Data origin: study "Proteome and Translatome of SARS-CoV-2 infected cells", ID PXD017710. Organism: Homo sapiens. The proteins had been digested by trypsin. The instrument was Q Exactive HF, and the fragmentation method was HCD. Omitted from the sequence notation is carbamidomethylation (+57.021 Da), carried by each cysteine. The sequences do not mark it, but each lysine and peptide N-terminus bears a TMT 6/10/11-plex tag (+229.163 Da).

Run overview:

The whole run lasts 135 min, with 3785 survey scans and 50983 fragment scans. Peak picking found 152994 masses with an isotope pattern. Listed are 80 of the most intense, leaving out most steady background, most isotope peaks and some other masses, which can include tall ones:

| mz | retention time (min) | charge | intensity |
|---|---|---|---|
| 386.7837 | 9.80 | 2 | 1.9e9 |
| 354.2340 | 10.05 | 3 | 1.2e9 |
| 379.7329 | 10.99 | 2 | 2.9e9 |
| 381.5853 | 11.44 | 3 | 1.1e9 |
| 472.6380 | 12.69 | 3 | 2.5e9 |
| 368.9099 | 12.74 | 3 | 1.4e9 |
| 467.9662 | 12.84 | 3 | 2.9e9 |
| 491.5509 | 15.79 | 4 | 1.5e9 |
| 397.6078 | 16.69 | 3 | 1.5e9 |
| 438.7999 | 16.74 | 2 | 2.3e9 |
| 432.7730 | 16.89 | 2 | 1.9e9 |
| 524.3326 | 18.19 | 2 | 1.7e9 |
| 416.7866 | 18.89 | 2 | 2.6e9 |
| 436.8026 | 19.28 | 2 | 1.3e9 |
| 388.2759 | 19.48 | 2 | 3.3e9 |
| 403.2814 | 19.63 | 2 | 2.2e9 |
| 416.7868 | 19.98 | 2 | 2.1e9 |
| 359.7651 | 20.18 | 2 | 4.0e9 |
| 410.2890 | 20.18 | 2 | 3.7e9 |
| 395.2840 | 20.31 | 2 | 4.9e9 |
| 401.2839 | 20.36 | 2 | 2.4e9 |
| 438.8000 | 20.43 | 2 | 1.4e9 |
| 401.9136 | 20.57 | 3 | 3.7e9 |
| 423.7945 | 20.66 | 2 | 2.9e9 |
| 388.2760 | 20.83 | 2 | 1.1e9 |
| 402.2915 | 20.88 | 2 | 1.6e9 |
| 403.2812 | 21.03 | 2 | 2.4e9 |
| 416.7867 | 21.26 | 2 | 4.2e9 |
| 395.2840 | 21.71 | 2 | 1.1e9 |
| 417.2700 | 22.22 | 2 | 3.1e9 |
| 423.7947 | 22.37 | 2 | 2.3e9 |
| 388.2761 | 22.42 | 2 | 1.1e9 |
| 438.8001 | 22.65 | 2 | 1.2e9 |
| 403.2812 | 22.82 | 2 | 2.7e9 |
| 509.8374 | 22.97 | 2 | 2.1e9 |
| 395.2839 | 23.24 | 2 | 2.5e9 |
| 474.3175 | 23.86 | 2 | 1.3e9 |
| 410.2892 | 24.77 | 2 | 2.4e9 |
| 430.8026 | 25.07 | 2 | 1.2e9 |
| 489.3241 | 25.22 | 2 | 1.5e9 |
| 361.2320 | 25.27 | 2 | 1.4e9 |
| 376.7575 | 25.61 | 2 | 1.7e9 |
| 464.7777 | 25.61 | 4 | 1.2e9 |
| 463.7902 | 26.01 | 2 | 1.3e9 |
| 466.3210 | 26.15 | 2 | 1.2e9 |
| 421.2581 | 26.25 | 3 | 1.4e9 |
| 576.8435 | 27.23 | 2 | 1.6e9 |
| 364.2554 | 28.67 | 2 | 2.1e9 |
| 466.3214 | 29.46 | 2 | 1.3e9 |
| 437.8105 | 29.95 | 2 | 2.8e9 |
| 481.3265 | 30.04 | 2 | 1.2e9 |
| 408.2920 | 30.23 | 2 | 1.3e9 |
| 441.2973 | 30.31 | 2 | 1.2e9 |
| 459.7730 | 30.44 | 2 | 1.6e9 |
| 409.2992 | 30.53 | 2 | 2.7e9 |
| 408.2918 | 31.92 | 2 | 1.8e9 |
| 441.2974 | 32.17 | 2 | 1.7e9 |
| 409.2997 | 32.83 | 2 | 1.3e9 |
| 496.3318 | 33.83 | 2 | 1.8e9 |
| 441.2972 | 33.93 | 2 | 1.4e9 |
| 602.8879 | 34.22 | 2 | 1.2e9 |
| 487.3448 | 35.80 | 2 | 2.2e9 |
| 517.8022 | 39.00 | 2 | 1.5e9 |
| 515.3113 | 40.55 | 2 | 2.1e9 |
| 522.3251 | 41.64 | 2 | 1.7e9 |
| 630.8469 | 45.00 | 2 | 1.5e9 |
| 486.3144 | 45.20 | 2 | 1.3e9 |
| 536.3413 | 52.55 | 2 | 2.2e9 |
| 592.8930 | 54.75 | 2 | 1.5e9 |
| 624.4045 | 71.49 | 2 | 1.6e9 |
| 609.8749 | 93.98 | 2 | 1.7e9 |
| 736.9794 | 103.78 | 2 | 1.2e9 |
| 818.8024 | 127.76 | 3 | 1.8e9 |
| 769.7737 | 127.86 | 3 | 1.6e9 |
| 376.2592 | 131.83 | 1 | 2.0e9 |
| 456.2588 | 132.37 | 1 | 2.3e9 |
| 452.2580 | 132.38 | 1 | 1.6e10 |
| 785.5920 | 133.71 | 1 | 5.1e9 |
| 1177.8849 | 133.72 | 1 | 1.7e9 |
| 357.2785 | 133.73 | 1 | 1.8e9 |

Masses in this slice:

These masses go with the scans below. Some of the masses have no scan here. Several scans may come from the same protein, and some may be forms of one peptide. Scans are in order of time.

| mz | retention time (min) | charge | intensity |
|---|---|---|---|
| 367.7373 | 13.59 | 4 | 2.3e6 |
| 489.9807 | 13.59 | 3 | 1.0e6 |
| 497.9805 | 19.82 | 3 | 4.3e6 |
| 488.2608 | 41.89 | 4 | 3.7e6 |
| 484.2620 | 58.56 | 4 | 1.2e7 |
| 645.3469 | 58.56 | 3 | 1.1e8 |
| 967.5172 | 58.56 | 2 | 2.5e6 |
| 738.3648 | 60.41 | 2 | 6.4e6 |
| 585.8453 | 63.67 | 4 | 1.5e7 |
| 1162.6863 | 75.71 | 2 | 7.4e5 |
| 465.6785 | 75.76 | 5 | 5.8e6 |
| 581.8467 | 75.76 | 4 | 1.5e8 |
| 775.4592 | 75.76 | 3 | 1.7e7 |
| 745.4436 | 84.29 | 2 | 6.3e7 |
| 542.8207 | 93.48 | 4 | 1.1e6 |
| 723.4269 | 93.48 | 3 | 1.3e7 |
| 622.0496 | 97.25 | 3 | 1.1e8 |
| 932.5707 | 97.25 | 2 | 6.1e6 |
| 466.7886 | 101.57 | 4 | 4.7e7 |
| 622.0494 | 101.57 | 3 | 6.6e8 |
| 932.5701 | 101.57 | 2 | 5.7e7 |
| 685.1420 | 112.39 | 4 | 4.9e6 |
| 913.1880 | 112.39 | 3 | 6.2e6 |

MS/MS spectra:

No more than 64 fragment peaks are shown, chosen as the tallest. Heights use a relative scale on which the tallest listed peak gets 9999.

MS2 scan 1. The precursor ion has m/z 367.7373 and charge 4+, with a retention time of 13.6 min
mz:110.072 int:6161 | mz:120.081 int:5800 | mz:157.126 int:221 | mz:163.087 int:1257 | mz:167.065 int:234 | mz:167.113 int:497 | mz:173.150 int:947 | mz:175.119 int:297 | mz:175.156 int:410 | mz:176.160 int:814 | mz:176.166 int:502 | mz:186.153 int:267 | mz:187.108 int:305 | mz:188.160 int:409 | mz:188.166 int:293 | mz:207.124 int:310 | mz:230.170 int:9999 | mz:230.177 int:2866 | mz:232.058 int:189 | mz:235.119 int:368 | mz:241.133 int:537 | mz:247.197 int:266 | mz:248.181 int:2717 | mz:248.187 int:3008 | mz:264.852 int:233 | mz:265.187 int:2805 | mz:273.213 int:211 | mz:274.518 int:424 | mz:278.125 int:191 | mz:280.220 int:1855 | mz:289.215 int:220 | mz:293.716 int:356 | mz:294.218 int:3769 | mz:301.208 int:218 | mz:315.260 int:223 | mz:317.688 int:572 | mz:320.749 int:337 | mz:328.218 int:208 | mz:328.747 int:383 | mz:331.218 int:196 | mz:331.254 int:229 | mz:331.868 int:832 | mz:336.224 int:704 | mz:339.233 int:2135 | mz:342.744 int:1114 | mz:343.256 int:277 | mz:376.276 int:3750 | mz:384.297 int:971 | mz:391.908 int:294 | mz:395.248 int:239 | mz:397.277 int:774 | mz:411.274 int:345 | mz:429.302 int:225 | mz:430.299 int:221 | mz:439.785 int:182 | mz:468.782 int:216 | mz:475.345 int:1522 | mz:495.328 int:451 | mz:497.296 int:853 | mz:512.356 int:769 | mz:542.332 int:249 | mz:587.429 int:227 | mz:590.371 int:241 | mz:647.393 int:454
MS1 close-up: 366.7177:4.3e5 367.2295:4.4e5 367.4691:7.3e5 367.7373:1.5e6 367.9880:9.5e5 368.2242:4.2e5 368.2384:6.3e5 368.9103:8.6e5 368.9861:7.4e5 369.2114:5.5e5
Peptide candidates:
1. KPHGDVK (confident, 99%)
From: Ral GTPase-activating protein subunit alpha-1 (RALGAPA1, Q6GYQ0)
Matched peaks:
230.170,intact tag
110.072,immonium H
294.218,b1 2+
376.276,y1
475.345,y2
342.744,b2 2+
497.296,b5 2+
331.868,b5 3+
647.393,y4
274.518,b3 3+
411.274,b3 2+
590.371,y3
587.429,b1
439.785,b4 2+

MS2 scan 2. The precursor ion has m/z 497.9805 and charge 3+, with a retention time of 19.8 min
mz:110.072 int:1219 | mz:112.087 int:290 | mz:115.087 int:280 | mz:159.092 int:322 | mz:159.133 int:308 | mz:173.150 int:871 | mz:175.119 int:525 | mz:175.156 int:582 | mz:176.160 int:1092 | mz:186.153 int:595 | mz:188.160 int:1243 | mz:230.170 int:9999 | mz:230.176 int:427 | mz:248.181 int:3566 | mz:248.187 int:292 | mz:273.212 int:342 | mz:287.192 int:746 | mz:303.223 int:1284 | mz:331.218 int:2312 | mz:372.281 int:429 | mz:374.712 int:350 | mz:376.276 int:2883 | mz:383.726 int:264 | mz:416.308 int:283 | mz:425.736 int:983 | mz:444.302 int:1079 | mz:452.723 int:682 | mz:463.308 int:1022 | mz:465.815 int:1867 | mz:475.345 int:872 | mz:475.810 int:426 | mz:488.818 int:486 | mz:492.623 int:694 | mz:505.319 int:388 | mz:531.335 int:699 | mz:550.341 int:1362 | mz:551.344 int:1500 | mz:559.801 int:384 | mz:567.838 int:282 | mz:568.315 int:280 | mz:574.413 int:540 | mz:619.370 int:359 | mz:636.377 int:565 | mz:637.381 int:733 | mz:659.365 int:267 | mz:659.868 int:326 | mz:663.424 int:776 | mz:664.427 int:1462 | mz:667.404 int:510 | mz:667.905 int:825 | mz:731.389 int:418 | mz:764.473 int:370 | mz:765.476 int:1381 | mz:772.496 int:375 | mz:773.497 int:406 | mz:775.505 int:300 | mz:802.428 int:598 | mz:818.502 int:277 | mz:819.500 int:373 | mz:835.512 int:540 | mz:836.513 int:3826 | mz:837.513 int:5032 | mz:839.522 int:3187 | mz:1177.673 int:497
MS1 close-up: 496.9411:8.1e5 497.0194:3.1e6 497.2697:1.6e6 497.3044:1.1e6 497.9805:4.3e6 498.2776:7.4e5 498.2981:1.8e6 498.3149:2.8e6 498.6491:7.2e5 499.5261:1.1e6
Peptide candidates:
1. TSSSRAVVVK (probable, 90%)
From: Keratin, type II cytoskeletal 8 (KRT8, P05787) (or a close relative)
Matched peaks:
230.170,intact tag
376.276,y1
331.218,b1
303.223,a1
475.345,y2
802.428,b6-NH3
574.413,y3
731.389,b5-NH3
374.712,b5 2+
112.087,immonium R-NH3

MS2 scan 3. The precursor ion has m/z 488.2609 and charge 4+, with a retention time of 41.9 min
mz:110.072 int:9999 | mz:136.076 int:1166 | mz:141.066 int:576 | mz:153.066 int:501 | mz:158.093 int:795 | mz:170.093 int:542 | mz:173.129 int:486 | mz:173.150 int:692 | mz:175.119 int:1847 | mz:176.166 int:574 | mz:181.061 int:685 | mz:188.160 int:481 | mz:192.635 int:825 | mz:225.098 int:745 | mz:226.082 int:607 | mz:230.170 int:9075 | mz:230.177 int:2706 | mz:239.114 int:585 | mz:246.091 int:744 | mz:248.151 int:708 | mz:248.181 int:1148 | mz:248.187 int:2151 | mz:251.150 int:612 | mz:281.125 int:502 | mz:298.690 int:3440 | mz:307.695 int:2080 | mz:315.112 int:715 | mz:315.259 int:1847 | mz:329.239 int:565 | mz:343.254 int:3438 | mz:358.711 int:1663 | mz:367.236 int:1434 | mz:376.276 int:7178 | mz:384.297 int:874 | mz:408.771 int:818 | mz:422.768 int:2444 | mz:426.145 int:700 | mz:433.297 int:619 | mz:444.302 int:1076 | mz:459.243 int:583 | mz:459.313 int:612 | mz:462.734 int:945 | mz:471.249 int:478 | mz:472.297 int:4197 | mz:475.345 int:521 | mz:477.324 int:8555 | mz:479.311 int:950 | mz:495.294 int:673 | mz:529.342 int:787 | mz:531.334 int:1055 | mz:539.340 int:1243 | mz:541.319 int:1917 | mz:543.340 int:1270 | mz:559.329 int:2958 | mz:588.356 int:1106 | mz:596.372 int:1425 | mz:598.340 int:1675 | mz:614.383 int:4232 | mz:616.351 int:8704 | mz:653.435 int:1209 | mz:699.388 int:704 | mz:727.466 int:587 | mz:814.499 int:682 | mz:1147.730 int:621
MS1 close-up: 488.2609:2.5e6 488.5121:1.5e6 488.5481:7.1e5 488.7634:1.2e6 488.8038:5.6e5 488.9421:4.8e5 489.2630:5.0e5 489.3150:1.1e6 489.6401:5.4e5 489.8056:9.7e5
Peptide candidates:
1. LESGMQNM(+15.99)SIHTK (likely, 65%)
2. LESGM(+15.99)QNMSIHTK (unlikely, 30%)
These differ only in where the modification sits.
From: Keratin, type II cytoskeletal 8 (KRT8, P05787) (or a close relative)
Matched peaks, taking the likeliest candidate:
110.072,immonium H
230.170,intact tag
616.351,b4
477.324,y2
376.276,y1
614.383,y3
472.297,b2
298.690,y3-H2O 2+
343.254,b1
559.329,b3
307.695,y3 2+
541.319,b3-H2O
315.259,a1
598.340,b4-H2O
596.372,y3-H2O
588.356,a4
444.302,a2
531.334,a3
814.499,y5
251.150,IH internal
459.313,y2-H2O
727.466,y4
239.114,HT internal

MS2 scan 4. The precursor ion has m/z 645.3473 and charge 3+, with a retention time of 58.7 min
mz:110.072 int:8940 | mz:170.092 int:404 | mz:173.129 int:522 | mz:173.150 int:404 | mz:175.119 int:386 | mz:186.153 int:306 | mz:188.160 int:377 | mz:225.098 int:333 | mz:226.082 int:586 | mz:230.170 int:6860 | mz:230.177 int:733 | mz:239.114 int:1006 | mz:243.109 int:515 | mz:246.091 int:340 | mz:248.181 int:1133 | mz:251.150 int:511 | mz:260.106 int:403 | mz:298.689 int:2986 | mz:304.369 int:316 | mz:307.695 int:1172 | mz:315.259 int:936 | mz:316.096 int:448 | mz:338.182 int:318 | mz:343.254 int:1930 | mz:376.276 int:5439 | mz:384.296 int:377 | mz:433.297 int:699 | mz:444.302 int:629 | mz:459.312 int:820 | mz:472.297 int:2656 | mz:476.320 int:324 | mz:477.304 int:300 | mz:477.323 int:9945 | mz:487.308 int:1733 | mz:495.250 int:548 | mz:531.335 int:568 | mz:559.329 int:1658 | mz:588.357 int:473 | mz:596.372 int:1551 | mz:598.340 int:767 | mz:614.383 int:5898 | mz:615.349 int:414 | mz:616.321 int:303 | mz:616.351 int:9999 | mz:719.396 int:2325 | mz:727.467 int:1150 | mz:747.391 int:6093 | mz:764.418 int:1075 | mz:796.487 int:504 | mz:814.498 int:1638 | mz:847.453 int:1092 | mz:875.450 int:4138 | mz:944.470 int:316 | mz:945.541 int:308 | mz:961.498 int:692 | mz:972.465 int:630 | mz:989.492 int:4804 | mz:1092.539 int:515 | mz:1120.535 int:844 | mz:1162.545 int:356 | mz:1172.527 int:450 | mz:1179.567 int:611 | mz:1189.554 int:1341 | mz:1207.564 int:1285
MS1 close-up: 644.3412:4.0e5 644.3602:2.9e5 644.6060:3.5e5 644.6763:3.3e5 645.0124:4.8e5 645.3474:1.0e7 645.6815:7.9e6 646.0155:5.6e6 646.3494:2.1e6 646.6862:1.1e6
Peptide candidates:
1. LESGMQNMSIHTK (confident, 99%)
From: Keratin, type II cytoskeletal 8 (KRT8, P05787) (or a close relative)
Matched peaks:
616.351,b4
477.323,y2
110.072,immonium H
230.170,intact tag
747.391,b5
614.383,y3
376.276,y1
989.492,b7
875.450,b6
298.689,y3-H2O 2+
472.297,b2
719.396,a5
343.254,b1
559.329,b3
814.498,y5
596.372,y3-H2O
1189.554,b9-H2O
1207.564,b9
307.695,y3 2+
727.467,y4
847.453,a6
239.114,HT internal
315.259,a1
1120.535,b8
459.312,y2-H2O
598.340,b4-H2O
961.498,a7
972.465,b7-NH3
444.302,a2
1179.567,a9
531.335,a3
243.109,QN internal
1092.539,a8
251.150,IH internal
796.487,y5-H2O
588.357,a4
260.106,MQ internal
246.091,NM internal
338.182,SIH internal
945.541,y6

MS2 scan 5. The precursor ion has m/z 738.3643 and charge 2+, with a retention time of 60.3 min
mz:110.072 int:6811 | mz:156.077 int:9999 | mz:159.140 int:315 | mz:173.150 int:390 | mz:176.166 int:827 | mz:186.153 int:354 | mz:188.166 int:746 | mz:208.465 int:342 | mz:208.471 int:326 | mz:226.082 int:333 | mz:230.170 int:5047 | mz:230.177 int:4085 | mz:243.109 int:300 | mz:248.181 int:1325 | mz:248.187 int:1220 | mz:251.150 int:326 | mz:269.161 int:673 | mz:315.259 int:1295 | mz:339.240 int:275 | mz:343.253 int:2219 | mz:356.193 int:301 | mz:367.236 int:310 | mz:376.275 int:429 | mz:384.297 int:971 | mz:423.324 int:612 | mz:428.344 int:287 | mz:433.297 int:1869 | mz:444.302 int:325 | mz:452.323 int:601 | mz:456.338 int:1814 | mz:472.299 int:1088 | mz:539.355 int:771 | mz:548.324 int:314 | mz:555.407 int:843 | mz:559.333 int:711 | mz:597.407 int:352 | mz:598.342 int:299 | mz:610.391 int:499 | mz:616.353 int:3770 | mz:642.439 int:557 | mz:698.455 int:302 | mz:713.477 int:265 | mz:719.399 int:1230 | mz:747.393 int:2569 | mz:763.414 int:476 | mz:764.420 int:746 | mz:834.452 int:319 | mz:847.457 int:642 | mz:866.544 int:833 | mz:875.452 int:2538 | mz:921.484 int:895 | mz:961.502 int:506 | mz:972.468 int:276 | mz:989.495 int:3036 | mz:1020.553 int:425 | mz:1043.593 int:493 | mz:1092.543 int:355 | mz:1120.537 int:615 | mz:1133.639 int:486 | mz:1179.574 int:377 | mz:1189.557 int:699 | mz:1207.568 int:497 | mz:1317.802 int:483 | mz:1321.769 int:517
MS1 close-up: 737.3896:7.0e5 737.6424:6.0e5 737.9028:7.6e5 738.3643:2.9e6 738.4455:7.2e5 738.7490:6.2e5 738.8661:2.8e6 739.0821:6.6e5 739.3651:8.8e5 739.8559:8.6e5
Against scan 4, this peptide measures about 458.31 Da lighter. Shared peaks include scan 4's b2, b3, b4, b5, b6, b7, b8 and b9. Shifted by that mass: that scan's y3 to 156.077 (y1 here), y4 to 269.161 (y2 here), y5 to 356.193 (y3 here).
Peptide candidates:
1. LESGMQNMSIH (confident, 99%)
From: Keratin, type II cytoskeletal 8 (KRT8, P05787) (or a close relative)
Matched peaks:
156.077,y1
110.072,immonium H
230.170,intact tag
616.353,b4
989.495,b7
747.393,b5
875.452,b6
343.253,b1
315.259,a1
719.399,a5
472.299,b2
559.333,b3
1189.557,b9-H2O
269.161,y2
847.457,a6
1120.537,b8
961.502,a7
1207.568,b9
1179.574,a9
1092.543,a8
251.150,y2-H2O
444.302,a2
356.193,y3
243.109,QN internal
598.342,b4-H2O
972.468,b7-NH3

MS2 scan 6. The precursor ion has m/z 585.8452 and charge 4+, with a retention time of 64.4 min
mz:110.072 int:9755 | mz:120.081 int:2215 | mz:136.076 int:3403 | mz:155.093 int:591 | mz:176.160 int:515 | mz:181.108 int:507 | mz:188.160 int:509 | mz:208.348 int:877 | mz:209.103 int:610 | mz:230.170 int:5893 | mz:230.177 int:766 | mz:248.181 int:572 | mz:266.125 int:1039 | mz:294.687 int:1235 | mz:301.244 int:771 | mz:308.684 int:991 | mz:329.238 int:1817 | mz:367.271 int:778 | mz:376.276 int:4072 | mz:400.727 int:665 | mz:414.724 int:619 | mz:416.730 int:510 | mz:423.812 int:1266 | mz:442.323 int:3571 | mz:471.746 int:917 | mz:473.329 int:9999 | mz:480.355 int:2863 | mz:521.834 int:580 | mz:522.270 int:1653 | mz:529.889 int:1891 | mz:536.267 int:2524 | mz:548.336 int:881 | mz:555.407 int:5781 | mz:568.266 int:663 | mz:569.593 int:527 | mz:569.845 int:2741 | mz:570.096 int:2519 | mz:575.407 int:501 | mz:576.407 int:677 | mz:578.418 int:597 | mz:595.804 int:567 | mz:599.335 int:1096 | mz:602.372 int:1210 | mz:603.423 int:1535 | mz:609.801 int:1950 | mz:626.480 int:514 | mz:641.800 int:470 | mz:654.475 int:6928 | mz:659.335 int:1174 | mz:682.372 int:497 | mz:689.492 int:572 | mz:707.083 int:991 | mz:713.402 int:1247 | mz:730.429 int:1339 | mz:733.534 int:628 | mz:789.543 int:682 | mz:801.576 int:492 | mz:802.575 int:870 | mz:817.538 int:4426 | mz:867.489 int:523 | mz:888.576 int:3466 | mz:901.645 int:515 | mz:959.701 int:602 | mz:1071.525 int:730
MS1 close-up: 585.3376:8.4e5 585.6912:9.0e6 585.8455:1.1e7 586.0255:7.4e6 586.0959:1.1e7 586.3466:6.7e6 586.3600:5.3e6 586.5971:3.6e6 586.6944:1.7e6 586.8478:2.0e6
Peptide candidates:
1. RTEM(+15.99)ENEFVLIKK (confident, 99%)
From: Keratin, type II cytoskeletal 8 (KRT8, P05787) (or a close relative)
Matched peaks:
230.170,intact tag
376.276,y1
480.355,y4 2+
569.845,p-CH4SO 4+
570.096,p-CH4SO 4+ isotope
120.081,immonium F
529.889,y5 2+
603.423,y6 2+
423.812,y3 2+
599.335,b3-NH3
308.684,b3 2+
367.271,y2 2+
1071.525,b7-CH4SO
568.266,b7 2+
733.534,y2
959.701,y4
641.800,b8 2+

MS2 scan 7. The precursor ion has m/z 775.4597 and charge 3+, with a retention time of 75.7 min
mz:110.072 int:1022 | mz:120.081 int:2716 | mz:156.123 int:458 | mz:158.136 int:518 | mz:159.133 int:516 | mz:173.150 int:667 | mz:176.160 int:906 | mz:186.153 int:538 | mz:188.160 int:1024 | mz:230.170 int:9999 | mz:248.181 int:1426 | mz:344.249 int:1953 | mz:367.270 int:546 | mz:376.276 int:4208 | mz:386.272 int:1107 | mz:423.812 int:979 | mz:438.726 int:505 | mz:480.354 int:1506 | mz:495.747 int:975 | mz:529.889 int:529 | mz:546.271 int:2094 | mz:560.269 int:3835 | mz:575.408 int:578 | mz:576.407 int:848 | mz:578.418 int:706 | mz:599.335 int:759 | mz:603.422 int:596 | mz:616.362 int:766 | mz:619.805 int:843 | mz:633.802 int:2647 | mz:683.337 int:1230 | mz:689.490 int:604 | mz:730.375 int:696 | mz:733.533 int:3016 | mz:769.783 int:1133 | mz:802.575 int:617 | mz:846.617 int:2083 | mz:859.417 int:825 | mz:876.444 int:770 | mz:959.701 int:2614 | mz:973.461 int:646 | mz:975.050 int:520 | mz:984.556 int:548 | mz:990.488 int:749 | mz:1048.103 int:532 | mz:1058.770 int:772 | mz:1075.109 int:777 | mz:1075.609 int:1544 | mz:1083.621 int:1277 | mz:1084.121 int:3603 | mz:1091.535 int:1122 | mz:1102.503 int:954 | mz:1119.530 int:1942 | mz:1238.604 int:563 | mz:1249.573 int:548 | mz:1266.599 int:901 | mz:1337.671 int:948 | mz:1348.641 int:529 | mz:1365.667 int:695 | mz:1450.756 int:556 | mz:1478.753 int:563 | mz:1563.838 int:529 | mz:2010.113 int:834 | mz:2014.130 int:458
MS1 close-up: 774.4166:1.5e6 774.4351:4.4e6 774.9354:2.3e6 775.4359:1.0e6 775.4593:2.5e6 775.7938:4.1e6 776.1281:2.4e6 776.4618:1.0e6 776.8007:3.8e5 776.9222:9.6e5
Relative to scan 6, the neutral mass is about 15.99 Da lighter. Shared peaks include that scan's y1, y2, y2 2+, y3 2+, y4, y4 2+, y5 2+ and y6 2+. Shifted by that mass, divided by the ion's charge: scan 6's b7 2+ to 560.269, b8 2+ to 633.802.
Peptide candidates:
1. RTEMENEFVLIKK (confident, 99%)
From: Keratin, type II cytoskeletal 8 (KRT8, P05787) (or a close relative)
Matched peaks:
230.170,intact tag
376.276,y1
560.269,b7 2+
733.533,y2
120.081,immonium F
633.802,b8 2+
959.701,y4
846.617,y3
1119.530,b7
480.354,y4 2+
683.337,b9 2+
769.783,p-NH3 3+
1091.535,a7
386.272,b1
423.812,y3 2+
495.747,b6 2+
1102.503,b7-NH3
1337.671,a9
1266.599,b8
859.417,b5-NH3
1058.770,y5
876.444,b5
616.362,b3
599.335,b3-NH3
990.488,b6
730.375,b4-NH3
1365.667,b9
973.461,b6-NH3
603.422,y6 2+
1238.604,a8
1478.753,b10
1450.756,a10
1249.573,b8-NH3
367.270,y2 2+
1348.641,b9-NH3
529.889,y5 2+
975.050,b12 2+
438.726,b5 2+

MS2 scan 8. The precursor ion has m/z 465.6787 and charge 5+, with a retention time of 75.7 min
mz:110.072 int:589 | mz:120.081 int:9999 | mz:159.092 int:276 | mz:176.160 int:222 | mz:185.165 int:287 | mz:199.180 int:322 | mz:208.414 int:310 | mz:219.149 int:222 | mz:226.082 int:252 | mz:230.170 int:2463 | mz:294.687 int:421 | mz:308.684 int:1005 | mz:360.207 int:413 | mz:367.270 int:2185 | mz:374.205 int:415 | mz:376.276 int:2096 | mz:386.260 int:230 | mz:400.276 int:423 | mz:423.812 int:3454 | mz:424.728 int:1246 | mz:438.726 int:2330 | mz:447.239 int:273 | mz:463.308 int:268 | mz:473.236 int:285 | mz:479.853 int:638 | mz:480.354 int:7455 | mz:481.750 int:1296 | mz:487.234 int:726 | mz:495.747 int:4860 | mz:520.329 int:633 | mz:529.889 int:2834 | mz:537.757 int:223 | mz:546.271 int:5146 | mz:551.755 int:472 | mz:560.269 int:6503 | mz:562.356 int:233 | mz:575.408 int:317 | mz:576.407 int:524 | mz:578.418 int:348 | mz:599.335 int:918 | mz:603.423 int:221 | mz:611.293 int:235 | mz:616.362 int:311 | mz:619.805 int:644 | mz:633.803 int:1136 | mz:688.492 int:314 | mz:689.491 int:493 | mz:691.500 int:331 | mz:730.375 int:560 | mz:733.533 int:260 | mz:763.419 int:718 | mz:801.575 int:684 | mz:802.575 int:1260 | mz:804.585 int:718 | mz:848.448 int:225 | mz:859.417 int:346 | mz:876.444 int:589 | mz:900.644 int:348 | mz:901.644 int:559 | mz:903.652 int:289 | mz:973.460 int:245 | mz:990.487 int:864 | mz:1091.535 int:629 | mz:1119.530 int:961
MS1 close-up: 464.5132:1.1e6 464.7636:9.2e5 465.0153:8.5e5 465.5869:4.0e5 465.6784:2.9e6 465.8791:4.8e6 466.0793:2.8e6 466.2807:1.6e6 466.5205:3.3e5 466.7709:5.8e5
The same neutral mass as scan 7, in a different charge state and at about the same time. The peaks in common include that scan's b8 2+, y1, y2, y2 2+, y3 2+, y4 2+, y5 2+ and y6 2+.
Peptide candidates:
1. RTEMENEFVLIKK (confident, 99%)
From: Keratin, type II cytoskeletal 8 (KRT8, P05787) (or a close relative)
Matched peaks:
120.081,immonium F
480.354,y4 2+
560.269,b7 2+
495.747,b6 2+
423.812,y3 2+
529.889,y5 2+
230.170,intact tag
438.726,b5 2+
367.270,y2 2+
376.276,y1
633.803,b8 2+
308.684,b3 2+
1119.530,b7
599.335,b3-NH3
990.487,b6
487.234,b6-NH3 2+
1091.535,a7
876.444,b5
730.375,b4-NH3
551.755,b7-NH3 2+
374.205,b4 2+
859.417,b5-NH3
616.362,b3
733.533,y2
973.460,b6-NH3
848.448,a5
603.423,y6 2+

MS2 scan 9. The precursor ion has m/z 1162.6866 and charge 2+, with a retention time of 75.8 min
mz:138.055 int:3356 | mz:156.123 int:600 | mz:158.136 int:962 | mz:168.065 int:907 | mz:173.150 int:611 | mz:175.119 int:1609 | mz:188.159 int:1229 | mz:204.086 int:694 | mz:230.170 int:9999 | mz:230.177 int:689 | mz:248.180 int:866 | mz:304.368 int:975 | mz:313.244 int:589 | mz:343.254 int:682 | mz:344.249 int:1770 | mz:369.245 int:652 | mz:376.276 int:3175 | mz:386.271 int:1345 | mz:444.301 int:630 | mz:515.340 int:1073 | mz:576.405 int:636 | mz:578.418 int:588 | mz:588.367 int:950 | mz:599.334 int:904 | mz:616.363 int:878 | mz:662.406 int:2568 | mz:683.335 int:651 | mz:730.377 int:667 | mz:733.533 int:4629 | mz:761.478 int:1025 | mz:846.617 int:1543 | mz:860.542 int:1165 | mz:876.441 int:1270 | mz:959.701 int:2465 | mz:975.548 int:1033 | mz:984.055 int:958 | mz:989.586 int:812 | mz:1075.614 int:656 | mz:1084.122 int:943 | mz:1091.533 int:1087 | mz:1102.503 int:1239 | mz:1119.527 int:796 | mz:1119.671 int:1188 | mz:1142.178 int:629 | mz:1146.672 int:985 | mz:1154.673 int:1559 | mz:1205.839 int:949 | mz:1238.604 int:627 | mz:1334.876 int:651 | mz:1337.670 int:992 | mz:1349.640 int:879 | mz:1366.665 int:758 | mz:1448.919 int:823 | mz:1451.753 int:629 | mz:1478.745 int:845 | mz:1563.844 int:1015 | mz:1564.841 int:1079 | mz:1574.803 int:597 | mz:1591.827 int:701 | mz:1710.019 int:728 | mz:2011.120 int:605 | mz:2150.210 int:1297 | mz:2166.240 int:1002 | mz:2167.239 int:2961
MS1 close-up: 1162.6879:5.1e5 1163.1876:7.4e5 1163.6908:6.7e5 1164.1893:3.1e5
The same neutral mass as scan 7, in a different charge state and at about the same time. Shared peaks include scan 7's b5, b7, b9 2+, b10, y1, y2, y3 and y4.
Peptide candidates:
1. RTEMENEFVLIKK (confident, 99%)
From: Keratin, type II cytoskeletal 8 (KRT8, P05787) (or a close relative)
Matched peaks:
230.170,intact tag
733.533,y2
376.276,y1
959.701,y4
846.617,y3
386.271,b1
876.441,b5
1102.503,b7-NH3
1091.533,a7
1564.841,a11 isotope
1563.844,a11
588.367,a3
1205.839,y6
599.334,b3-NH3
616.363,b3
1478.745,b10
1448.919,y8
1119.527,b7
1591.827,b11
730.377,b4-NH3
683.335,b9 2+
1334.876,y7
1574.803,b11-NH3

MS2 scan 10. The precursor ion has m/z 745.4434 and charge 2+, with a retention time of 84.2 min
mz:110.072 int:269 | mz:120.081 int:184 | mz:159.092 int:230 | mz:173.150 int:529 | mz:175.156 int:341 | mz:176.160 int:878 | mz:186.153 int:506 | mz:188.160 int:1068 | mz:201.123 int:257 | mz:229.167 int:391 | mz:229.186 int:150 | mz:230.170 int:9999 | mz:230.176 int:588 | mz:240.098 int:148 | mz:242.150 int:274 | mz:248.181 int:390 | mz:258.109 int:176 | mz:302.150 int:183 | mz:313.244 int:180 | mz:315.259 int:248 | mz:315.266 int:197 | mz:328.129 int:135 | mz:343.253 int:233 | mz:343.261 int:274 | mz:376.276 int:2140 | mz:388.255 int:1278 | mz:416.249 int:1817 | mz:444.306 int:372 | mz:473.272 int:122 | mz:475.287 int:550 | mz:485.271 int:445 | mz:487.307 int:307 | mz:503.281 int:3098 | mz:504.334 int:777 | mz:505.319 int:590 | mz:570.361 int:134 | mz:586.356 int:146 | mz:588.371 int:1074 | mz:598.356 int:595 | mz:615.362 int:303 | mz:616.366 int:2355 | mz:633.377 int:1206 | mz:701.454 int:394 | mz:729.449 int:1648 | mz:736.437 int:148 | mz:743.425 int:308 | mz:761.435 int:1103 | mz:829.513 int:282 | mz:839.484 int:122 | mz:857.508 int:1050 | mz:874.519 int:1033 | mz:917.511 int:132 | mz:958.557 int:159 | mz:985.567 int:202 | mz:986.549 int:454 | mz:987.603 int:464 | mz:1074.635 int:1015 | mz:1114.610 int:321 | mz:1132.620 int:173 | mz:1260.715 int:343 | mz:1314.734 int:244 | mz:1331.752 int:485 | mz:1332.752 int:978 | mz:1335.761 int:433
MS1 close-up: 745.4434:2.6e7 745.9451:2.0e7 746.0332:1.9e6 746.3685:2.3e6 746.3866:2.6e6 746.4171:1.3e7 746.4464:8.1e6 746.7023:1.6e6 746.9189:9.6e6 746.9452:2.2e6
Peptide candidates:
1. WSLLQQ(+0.98)QK (likely, 75%)
2. WSLLQQQ(+0.98)K (unlikely, 20%)
These differ only in where the modification sits.
From: Keratin, type II cytoskeletal 8 (KRT8, P05787) (or a close relative)
Matched peaks, taking the likeliest candidate:
230.170,intact tag
503.281,b2
616.366,b3
376.276,y1
416.249,b1
729.449,b4
388.255,a1
633.377,y3
761.435,y4
588.371,a3
857.508,b5
874.519,y5
1074.635,y7
504.334,y2
598.356,b3-H2O
475.287,a2
987.603,y6
986.549,b6
485.271,b2-H2O
701.454,a4
1114.610,b7
743.425,y4-H2O
487.307,y2-NH3
615.362,y3-H2O
829.513,a5
242.150,LQ internal
201.123,SL internal
159.092,immonium W
258.109,QQ(+0.98) internal
958.557,a6
736.437,p-H2O 2+

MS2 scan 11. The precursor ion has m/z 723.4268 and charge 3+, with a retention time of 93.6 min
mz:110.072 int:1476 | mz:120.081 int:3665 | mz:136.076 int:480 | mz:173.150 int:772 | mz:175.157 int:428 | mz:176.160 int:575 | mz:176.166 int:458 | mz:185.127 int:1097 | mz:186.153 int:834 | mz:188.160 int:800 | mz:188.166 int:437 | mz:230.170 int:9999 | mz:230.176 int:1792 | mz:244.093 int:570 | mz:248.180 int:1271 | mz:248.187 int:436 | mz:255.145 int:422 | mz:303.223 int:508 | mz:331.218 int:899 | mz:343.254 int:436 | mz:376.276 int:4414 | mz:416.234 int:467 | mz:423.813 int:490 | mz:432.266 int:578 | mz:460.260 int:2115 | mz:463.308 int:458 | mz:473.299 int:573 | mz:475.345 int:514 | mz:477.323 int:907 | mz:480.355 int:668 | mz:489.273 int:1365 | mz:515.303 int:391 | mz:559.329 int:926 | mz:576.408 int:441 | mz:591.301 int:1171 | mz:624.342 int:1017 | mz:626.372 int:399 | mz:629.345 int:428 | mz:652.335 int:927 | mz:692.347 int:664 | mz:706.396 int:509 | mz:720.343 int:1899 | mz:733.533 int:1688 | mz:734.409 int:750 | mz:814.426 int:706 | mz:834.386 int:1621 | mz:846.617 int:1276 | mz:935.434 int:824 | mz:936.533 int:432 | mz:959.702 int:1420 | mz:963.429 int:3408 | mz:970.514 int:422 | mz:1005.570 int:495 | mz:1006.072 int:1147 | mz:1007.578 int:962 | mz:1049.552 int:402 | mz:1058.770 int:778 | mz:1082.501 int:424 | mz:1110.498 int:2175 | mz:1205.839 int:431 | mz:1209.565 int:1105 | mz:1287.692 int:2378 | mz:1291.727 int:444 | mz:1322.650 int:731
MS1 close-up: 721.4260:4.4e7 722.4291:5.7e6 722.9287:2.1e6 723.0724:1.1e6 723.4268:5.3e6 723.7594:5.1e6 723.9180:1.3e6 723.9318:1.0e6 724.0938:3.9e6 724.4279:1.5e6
Compared with scan 8, this peptide measures about 156.10 Da lighter. The peaks in common include that scan's y1, y2, y3 2+ and y4 2+. Shifted by that mass: scan 8's b3 to 460.260 (b2 here), b5 to 720.343 (b4 here), b6 to 834.386 (b5 here), b7 to 963.429 (b6 here).
Peptide candidates:
1. TEMENEFVLIKK (confident, 99%)
From: Keratin, type II cytoskeletal 8 (KRT8, P05787) (or a close relative)
Matched peaks:
230.170,intact tag
376.276,y1
120.081,immonium F
963.429,b6
1110.498,b7
460.260,b2
720.343,b4
733.533,y2
834.386,b5
959.702,y4
489.273,EFVL internal
846.617,y3
591.301,b3
1209.565,b8
331.218,b1
935.434,a6
1058.770,y5
1322.650,b9
480.355,y4 2+
692.347,a4
432.266,a2
244.093,EN internal
303.223,a1
423.813,y3 2+
1205.839,y6
1082.501,a7

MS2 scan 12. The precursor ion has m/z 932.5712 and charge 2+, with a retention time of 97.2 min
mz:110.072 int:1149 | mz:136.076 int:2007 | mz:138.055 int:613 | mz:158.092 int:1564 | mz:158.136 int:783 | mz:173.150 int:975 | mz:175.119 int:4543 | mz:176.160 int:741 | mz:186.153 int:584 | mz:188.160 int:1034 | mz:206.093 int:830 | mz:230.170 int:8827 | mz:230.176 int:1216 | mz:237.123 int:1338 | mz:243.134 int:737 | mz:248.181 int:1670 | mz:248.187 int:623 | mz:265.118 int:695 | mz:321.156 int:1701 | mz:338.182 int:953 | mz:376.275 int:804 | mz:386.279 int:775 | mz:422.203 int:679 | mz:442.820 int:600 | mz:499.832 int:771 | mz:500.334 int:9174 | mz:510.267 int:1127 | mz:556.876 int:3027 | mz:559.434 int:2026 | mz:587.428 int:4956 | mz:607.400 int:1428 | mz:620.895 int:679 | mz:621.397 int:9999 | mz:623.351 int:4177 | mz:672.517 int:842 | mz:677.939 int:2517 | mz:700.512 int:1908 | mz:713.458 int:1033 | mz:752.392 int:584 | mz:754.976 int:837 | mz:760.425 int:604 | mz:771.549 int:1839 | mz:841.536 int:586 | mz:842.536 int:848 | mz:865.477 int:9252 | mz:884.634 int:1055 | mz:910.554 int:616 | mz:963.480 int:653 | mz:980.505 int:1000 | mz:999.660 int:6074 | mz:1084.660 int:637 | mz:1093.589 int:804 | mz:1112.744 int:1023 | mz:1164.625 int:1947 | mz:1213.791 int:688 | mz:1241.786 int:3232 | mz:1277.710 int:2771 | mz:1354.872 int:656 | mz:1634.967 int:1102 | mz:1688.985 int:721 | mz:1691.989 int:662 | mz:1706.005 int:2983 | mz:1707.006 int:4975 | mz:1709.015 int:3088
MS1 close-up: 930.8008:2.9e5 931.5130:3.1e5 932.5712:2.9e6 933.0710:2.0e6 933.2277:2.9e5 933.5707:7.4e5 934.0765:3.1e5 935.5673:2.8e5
Peptide candidates:
1. KLALDIEIATYR (confident, 98%)
From: Keratin, type II cytoskeletal 8 (KRT8, P05787) (or a close relative)
Matched peaks:
621.397,b7 2+
865.477,y7
230.170,intact tag
999.660,b5
587.428,b1
175.119,y1
623.351,y5
1241.786,b7
556.876,b6 2+
1277.710,y11
677.939,b8 2+
559.434,a1
136.076,immonium Y
1164.625,y10
700.512,b2
771.549,b3
321.156,y2-NH3
158.092,y1-NH3
237.123,TY-CO internal
510.267,y4
884.634,b4
713.458,b9 2+
1112.744,b6
980.505,y8
338.182,y2
672.517,a2
754.976,b10-H2O 2+
1093.589,y9
243.134,IE internal
265.118,TY internal
1213.791,a7
422.203,y3-NH3
1354.872,b8
963.480,y8-NH3
752.392,y6

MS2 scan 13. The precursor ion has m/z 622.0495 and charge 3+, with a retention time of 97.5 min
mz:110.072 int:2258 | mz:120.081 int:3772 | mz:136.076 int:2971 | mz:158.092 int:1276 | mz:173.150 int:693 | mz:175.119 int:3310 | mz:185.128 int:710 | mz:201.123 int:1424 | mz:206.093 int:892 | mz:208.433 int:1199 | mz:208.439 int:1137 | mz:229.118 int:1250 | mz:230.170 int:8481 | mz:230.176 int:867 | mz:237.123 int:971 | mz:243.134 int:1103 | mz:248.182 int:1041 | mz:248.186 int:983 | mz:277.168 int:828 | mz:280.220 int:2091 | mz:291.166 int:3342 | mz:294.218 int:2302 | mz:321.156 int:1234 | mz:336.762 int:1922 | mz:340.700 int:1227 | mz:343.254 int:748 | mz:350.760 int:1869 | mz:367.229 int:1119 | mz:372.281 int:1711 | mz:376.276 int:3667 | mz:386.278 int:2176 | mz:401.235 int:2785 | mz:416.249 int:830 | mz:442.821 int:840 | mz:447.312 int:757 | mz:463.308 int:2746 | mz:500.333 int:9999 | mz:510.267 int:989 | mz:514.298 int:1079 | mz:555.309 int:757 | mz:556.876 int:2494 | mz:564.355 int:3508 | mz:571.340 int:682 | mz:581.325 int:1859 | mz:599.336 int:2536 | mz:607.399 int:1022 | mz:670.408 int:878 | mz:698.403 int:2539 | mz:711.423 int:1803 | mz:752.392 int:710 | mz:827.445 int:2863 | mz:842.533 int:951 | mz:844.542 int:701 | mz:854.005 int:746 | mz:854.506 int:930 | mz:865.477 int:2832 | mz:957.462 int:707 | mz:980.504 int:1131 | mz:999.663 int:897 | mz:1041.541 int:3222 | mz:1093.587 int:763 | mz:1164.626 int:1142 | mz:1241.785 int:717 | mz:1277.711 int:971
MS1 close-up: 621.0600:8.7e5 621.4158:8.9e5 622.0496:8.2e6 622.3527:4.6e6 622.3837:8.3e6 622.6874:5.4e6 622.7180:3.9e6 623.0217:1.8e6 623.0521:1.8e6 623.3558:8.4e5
The same neutral mass as scan 12, at another charge and at about the same time. Recurring here: that scan's y1, y4, y6, y7, y8, y9, y10 and y11.
Peptide candidates:
1. KLALDIEIATYR (confident, 98%)
From: Keratin, type II cytoskeletal 8 (KRT8, P05787) (or a close relative)
Matched peaks:
500.333,b5 2+
230.170,intact tag
175.119,y1
136.076,immonium Y
865.477,y7
556.876,b6 2+
294.218,b1 2+
386.278,b3 2+
350.760,b2 2+
158.092,y1-NH3
321.156,y2-NH3
1164.626,y10
980.504,y8
510.267,y4
1277.711,y11
999.663,b5
442.821,b4 2+
1093.587,y9
1241.785,b7
752.392,y6

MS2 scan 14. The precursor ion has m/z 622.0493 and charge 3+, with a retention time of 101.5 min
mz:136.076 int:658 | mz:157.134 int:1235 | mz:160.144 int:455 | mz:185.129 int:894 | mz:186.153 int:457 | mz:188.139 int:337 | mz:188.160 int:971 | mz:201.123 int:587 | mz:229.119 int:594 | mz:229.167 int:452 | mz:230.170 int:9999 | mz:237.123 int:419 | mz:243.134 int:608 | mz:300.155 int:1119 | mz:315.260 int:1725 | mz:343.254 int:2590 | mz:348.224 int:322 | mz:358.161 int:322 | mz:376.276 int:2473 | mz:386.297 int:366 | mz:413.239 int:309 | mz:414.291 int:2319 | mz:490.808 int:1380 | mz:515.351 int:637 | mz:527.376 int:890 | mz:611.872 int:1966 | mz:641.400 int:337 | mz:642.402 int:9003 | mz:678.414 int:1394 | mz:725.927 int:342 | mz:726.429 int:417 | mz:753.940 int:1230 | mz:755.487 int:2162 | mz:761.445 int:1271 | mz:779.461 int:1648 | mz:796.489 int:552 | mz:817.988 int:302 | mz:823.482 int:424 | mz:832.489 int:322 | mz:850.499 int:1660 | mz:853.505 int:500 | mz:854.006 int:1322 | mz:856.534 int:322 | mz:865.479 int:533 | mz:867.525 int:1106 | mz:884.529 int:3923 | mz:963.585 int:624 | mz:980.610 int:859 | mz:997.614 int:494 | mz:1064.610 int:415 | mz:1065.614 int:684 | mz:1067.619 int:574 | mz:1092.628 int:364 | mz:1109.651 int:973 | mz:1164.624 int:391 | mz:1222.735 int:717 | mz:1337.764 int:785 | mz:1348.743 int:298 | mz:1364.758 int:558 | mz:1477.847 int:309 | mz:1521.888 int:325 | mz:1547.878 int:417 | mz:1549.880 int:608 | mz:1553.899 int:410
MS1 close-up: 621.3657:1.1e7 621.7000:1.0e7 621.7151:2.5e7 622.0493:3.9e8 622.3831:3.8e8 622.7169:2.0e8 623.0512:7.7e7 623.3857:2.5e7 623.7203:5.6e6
Peptide candidates:
1. LALDIEIATYRK (confident, 99%)
From: Keratin, type II cytoskeletal 8 (KRT8, P05787) (or a close relative)
Matched peaks:
230.170,intact tag
642.402,b4
884.529,b6
343.254,b1
376.276,y1
414.291,b2
755.487,b5
611.872,y8 2+
315.260,a1
850.499,y5-NH3
779.461,y4-NH3
678.414,y3-NH3
490.808,y6 2+
761.445,y11 2+
157.134,AL-CO internal
300.155,ALD internal
867.525,y5
1109.651,y7
185.129,AL internal
527.376,b3
980.610,y6
1337.764,y9
1222.735,y8
136.076,immonium Y
515.351,y2-NH3
963.585,y6-NH3
243.134,IE internal
229.119,LD internal
201.123,LD-CO internal
796.489,y4
997.614,b7
726.429,y10 2+ isotope
386.297,a2
1092.628,y7-NH3
725.927,y10 2+
1521.888,y11
348.224,y3 2+
358.161,DIE internal
856.534,a6
413.239,ALDI internal

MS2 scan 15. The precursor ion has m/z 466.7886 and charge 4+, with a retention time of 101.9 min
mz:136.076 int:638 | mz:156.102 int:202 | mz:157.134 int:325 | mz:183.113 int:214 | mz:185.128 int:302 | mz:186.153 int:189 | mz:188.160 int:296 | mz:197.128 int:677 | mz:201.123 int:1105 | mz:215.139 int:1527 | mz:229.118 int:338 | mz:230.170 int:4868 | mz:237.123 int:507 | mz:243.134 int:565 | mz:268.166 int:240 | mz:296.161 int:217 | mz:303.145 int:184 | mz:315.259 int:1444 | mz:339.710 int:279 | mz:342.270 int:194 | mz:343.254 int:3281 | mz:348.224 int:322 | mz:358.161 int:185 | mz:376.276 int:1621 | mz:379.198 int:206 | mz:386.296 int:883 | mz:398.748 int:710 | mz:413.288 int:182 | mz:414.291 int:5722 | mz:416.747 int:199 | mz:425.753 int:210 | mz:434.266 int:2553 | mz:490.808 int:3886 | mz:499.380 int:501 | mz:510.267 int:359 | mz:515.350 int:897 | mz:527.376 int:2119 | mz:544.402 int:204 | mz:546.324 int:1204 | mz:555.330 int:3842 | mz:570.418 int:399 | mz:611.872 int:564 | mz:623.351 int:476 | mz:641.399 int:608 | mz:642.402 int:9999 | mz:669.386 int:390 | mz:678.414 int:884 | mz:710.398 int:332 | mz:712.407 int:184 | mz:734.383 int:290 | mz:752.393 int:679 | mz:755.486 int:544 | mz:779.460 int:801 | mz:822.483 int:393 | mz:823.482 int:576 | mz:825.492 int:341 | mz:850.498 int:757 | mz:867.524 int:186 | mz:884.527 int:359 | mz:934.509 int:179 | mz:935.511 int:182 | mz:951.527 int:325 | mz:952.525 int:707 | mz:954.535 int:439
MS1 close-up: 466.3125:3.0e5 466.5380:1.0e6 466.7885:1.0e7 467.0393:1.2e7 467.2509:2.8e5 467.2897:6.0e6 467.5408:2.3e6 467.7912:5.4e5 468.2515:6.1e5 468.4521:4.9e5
Same neutral mass as scan 14, at another charge and at about the same time. Recurring here: that scan's b4, b5, b6, y1, y3 2+, y5, y6 2+ and y8 2+.
Peptide candidates:
1. LALDIEIATYRK (confident, 99%)
From: Keratin, type II cytoskeletal 8 (KRT8, P05787) (or a close relative)
Matched peaks:
642.402,b4
414.291,b2
230.170,intact tag
490.808,y6 2+
555.330,y7 2+
343.254,b1
434.266,y5 2+
527.376,b3
376.276,y1
215.139,IE-CO internal
315.259,a1
546.324,y7-H2O 2+
201.123,LD-CO internal
515.350,y2-NH3
678.414,y3-NH3
386.296,a2
779.460,y4-NH3
850.498,y5-NH3
398.748,y4 2+
136.076,immonium Y
243.134,IE internal
611.872,y8 2+
755.486,b5
499.380,a3
669.386,y9 2+
884.527,b6
229.118,LD internal
157.134,AL-CO internal
348.224,y3 2+
185.128,AL internal
339.710,y3-NH3 2+
425.753,y5-NH3 2+
867.524,y5
358.161,DIE internal

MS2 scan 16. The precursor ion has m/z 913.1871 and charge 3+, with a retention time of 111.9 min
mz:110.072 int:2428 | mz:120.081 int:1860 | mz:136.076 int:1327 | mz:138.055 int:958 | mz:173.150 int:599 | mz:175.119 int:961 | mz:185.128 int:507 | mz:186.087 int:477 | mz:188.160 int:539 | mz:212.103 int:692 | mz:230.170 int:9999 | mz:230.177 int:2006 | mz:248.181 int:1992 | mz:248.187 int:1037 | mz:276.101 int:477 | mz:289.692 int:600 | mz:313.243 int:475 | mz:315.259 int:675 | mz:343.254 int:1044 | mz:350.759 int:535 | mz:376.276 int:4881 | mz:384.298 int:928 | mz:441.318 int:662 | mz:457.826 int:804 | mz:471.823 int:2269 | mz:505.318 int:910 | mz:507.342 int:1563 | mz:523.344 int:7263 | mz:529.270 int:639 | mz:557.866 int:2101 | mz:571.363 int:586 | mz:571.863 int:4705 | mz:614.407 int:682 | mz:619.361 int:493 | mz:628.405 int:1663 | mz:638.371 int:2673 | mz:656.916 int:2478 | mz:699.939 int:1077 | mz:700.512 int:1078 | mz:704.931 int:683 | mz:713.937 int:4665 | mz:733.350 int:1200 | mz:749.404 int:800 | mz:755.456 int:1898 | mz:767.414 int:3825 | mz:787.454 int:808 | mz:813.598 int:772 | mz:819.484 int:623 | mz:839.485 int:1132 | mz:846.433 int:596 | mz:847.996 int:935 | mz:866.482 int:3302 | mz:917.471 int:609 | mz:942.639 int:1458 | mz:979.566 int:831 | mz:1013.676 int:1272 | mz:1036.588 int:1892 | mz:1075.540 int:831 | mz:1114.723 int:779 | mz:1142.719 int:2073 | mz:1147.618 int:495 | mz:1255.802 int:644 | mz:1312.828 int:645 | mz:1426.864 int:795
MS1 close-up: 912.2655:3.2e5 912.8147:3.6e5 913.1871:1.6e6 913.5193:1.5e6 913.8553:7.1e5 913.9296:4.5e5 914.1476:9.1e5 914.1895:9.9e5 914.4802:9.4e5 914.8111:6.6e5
Peptide candidates:
1. LKLEAELGNM(+15.99)QGLVEDFK (confident, 99%)
From: Keratin, type II cytoskeletal 8 (KRT8, P05787) (or a close relative)
Matched peaks:
230.170,intact tag
523.344,y2
376.276,y1
571.863,b6 2+
713.937,b9 2+
767.414,y4
866.482,y5
638.371,y3
656.916,b8 2+
471.823,b4 2+
1142.719,b6
1036.588,y7
120.081,immonium F
628.405,b7 2+
507.342,b5 2+
942.639,b4
1013.676,b5
700.512,b2
343.254,b1
979.566,y6
787.454,b10 2+
749.404,y4-H2O
1426.864,b9
1114.723,a6
813.598,b3
704.931,b9-H2O 2+
315.259,a1
1312.828,b8
1255.802,b7
350.759,b2 2+
1147.618,y8-NH3
276.101,M(+15.99)Q internal
186.087,QG internal

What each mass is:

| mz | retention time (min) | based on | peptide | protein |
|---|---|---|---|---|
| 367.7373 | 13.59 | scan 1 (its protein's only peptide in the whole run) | KPHGDVK | RALGAPA1 (rests on one peptide) |
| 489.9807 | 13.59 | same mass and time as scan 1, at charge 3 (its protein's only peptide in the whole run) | KPHGDVK | RALGAPA1 (rests on one peptide) |
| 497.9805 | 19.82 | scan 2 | TSSSRAVVVK | KRT8 (or a close relative) |
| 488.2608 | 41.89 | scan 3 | LESGMQNM(+15.99)SIHTK (site uncertain) | KRT8 (or a close relative) |
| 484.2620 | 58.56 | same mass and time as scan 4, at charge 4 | LESGMQNMSIHTK | KRT8 (or a close relative) |
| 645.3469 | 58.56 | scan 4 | LESGMQNMSIHTK | KRT8 (or a close relative) |
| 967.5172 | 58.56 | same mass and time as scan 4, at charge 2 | LESGMQNMSIHTK | KRT8 (or a close relative) |
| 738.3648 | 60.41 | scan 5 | LESGMQNMSIH | KRT8 (or a close relative) |
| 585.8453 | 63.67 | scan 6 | RTEM(+15.99)ENEFVLIKK | KRT8 (or a close relative) |
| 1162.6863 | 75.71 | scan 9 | RTEMENEFVLIKK | KRT8 (or a close relative) |
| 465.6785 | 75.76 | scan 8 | RTEMENEFVLIKK | KRT8 (or a close relative) |
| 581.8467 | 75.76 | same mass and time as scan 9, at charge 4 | RTEMENEFVLIKK | KRT8 (or a close relative) |
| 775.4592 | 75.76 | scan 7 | RTEMENEFVLIKK | KRT8 (or a close relative) |
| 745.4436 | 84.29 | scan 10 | WSLLQQ(+0.98)QK (site uncertain) | KRT8 (or a close relative) |
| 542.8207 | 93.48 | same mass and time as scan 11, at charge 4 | TEMENEFVLIKK | KRT8 (or a close relative) |
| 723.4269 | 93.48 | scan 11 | TEMENEFVLIKK | KRT8 (or a close relative) |
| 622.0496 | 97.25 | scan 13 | KLALDIEIATYR | KRT8 (or a close relative) |
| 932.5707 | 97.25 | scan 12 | KLALDIEIATYR | KRT8 (or a close relative) |
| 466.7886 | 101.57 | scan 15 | LALDIEIATYRK | KRT8 (or a close relative) |
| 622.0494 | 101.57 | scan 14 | LALDIEIATYRK | KRT8 (or a close relative) |
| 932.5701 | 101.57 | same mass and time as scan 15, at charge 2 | LALDIEIATYRK | KRT8 (or a close relative) |
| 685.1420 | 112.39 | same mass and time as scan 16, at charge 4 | LKLEAELGNM(+15.99)QGLVEDFK | KRT8 (or a close relative) |
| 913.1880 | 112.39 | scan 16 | LKLEAELGNM(+15.99)QGLVEDFK | KRT8 (or a close relative) |

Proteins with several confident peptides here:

- Scans 2, 3, 4, 5, 6, 7, 8, 9, 10, 11, 12, 13, 14, 15 and 16: 9 peptides of Keratin, type II cytoskeletal 8 (KRT8, P05787). These scans cover residues 123-130, 159-176, 186-198, 381-393, 402-414 and 455-464 of its 483 residues. 2 of the peptides could also come from a close relative.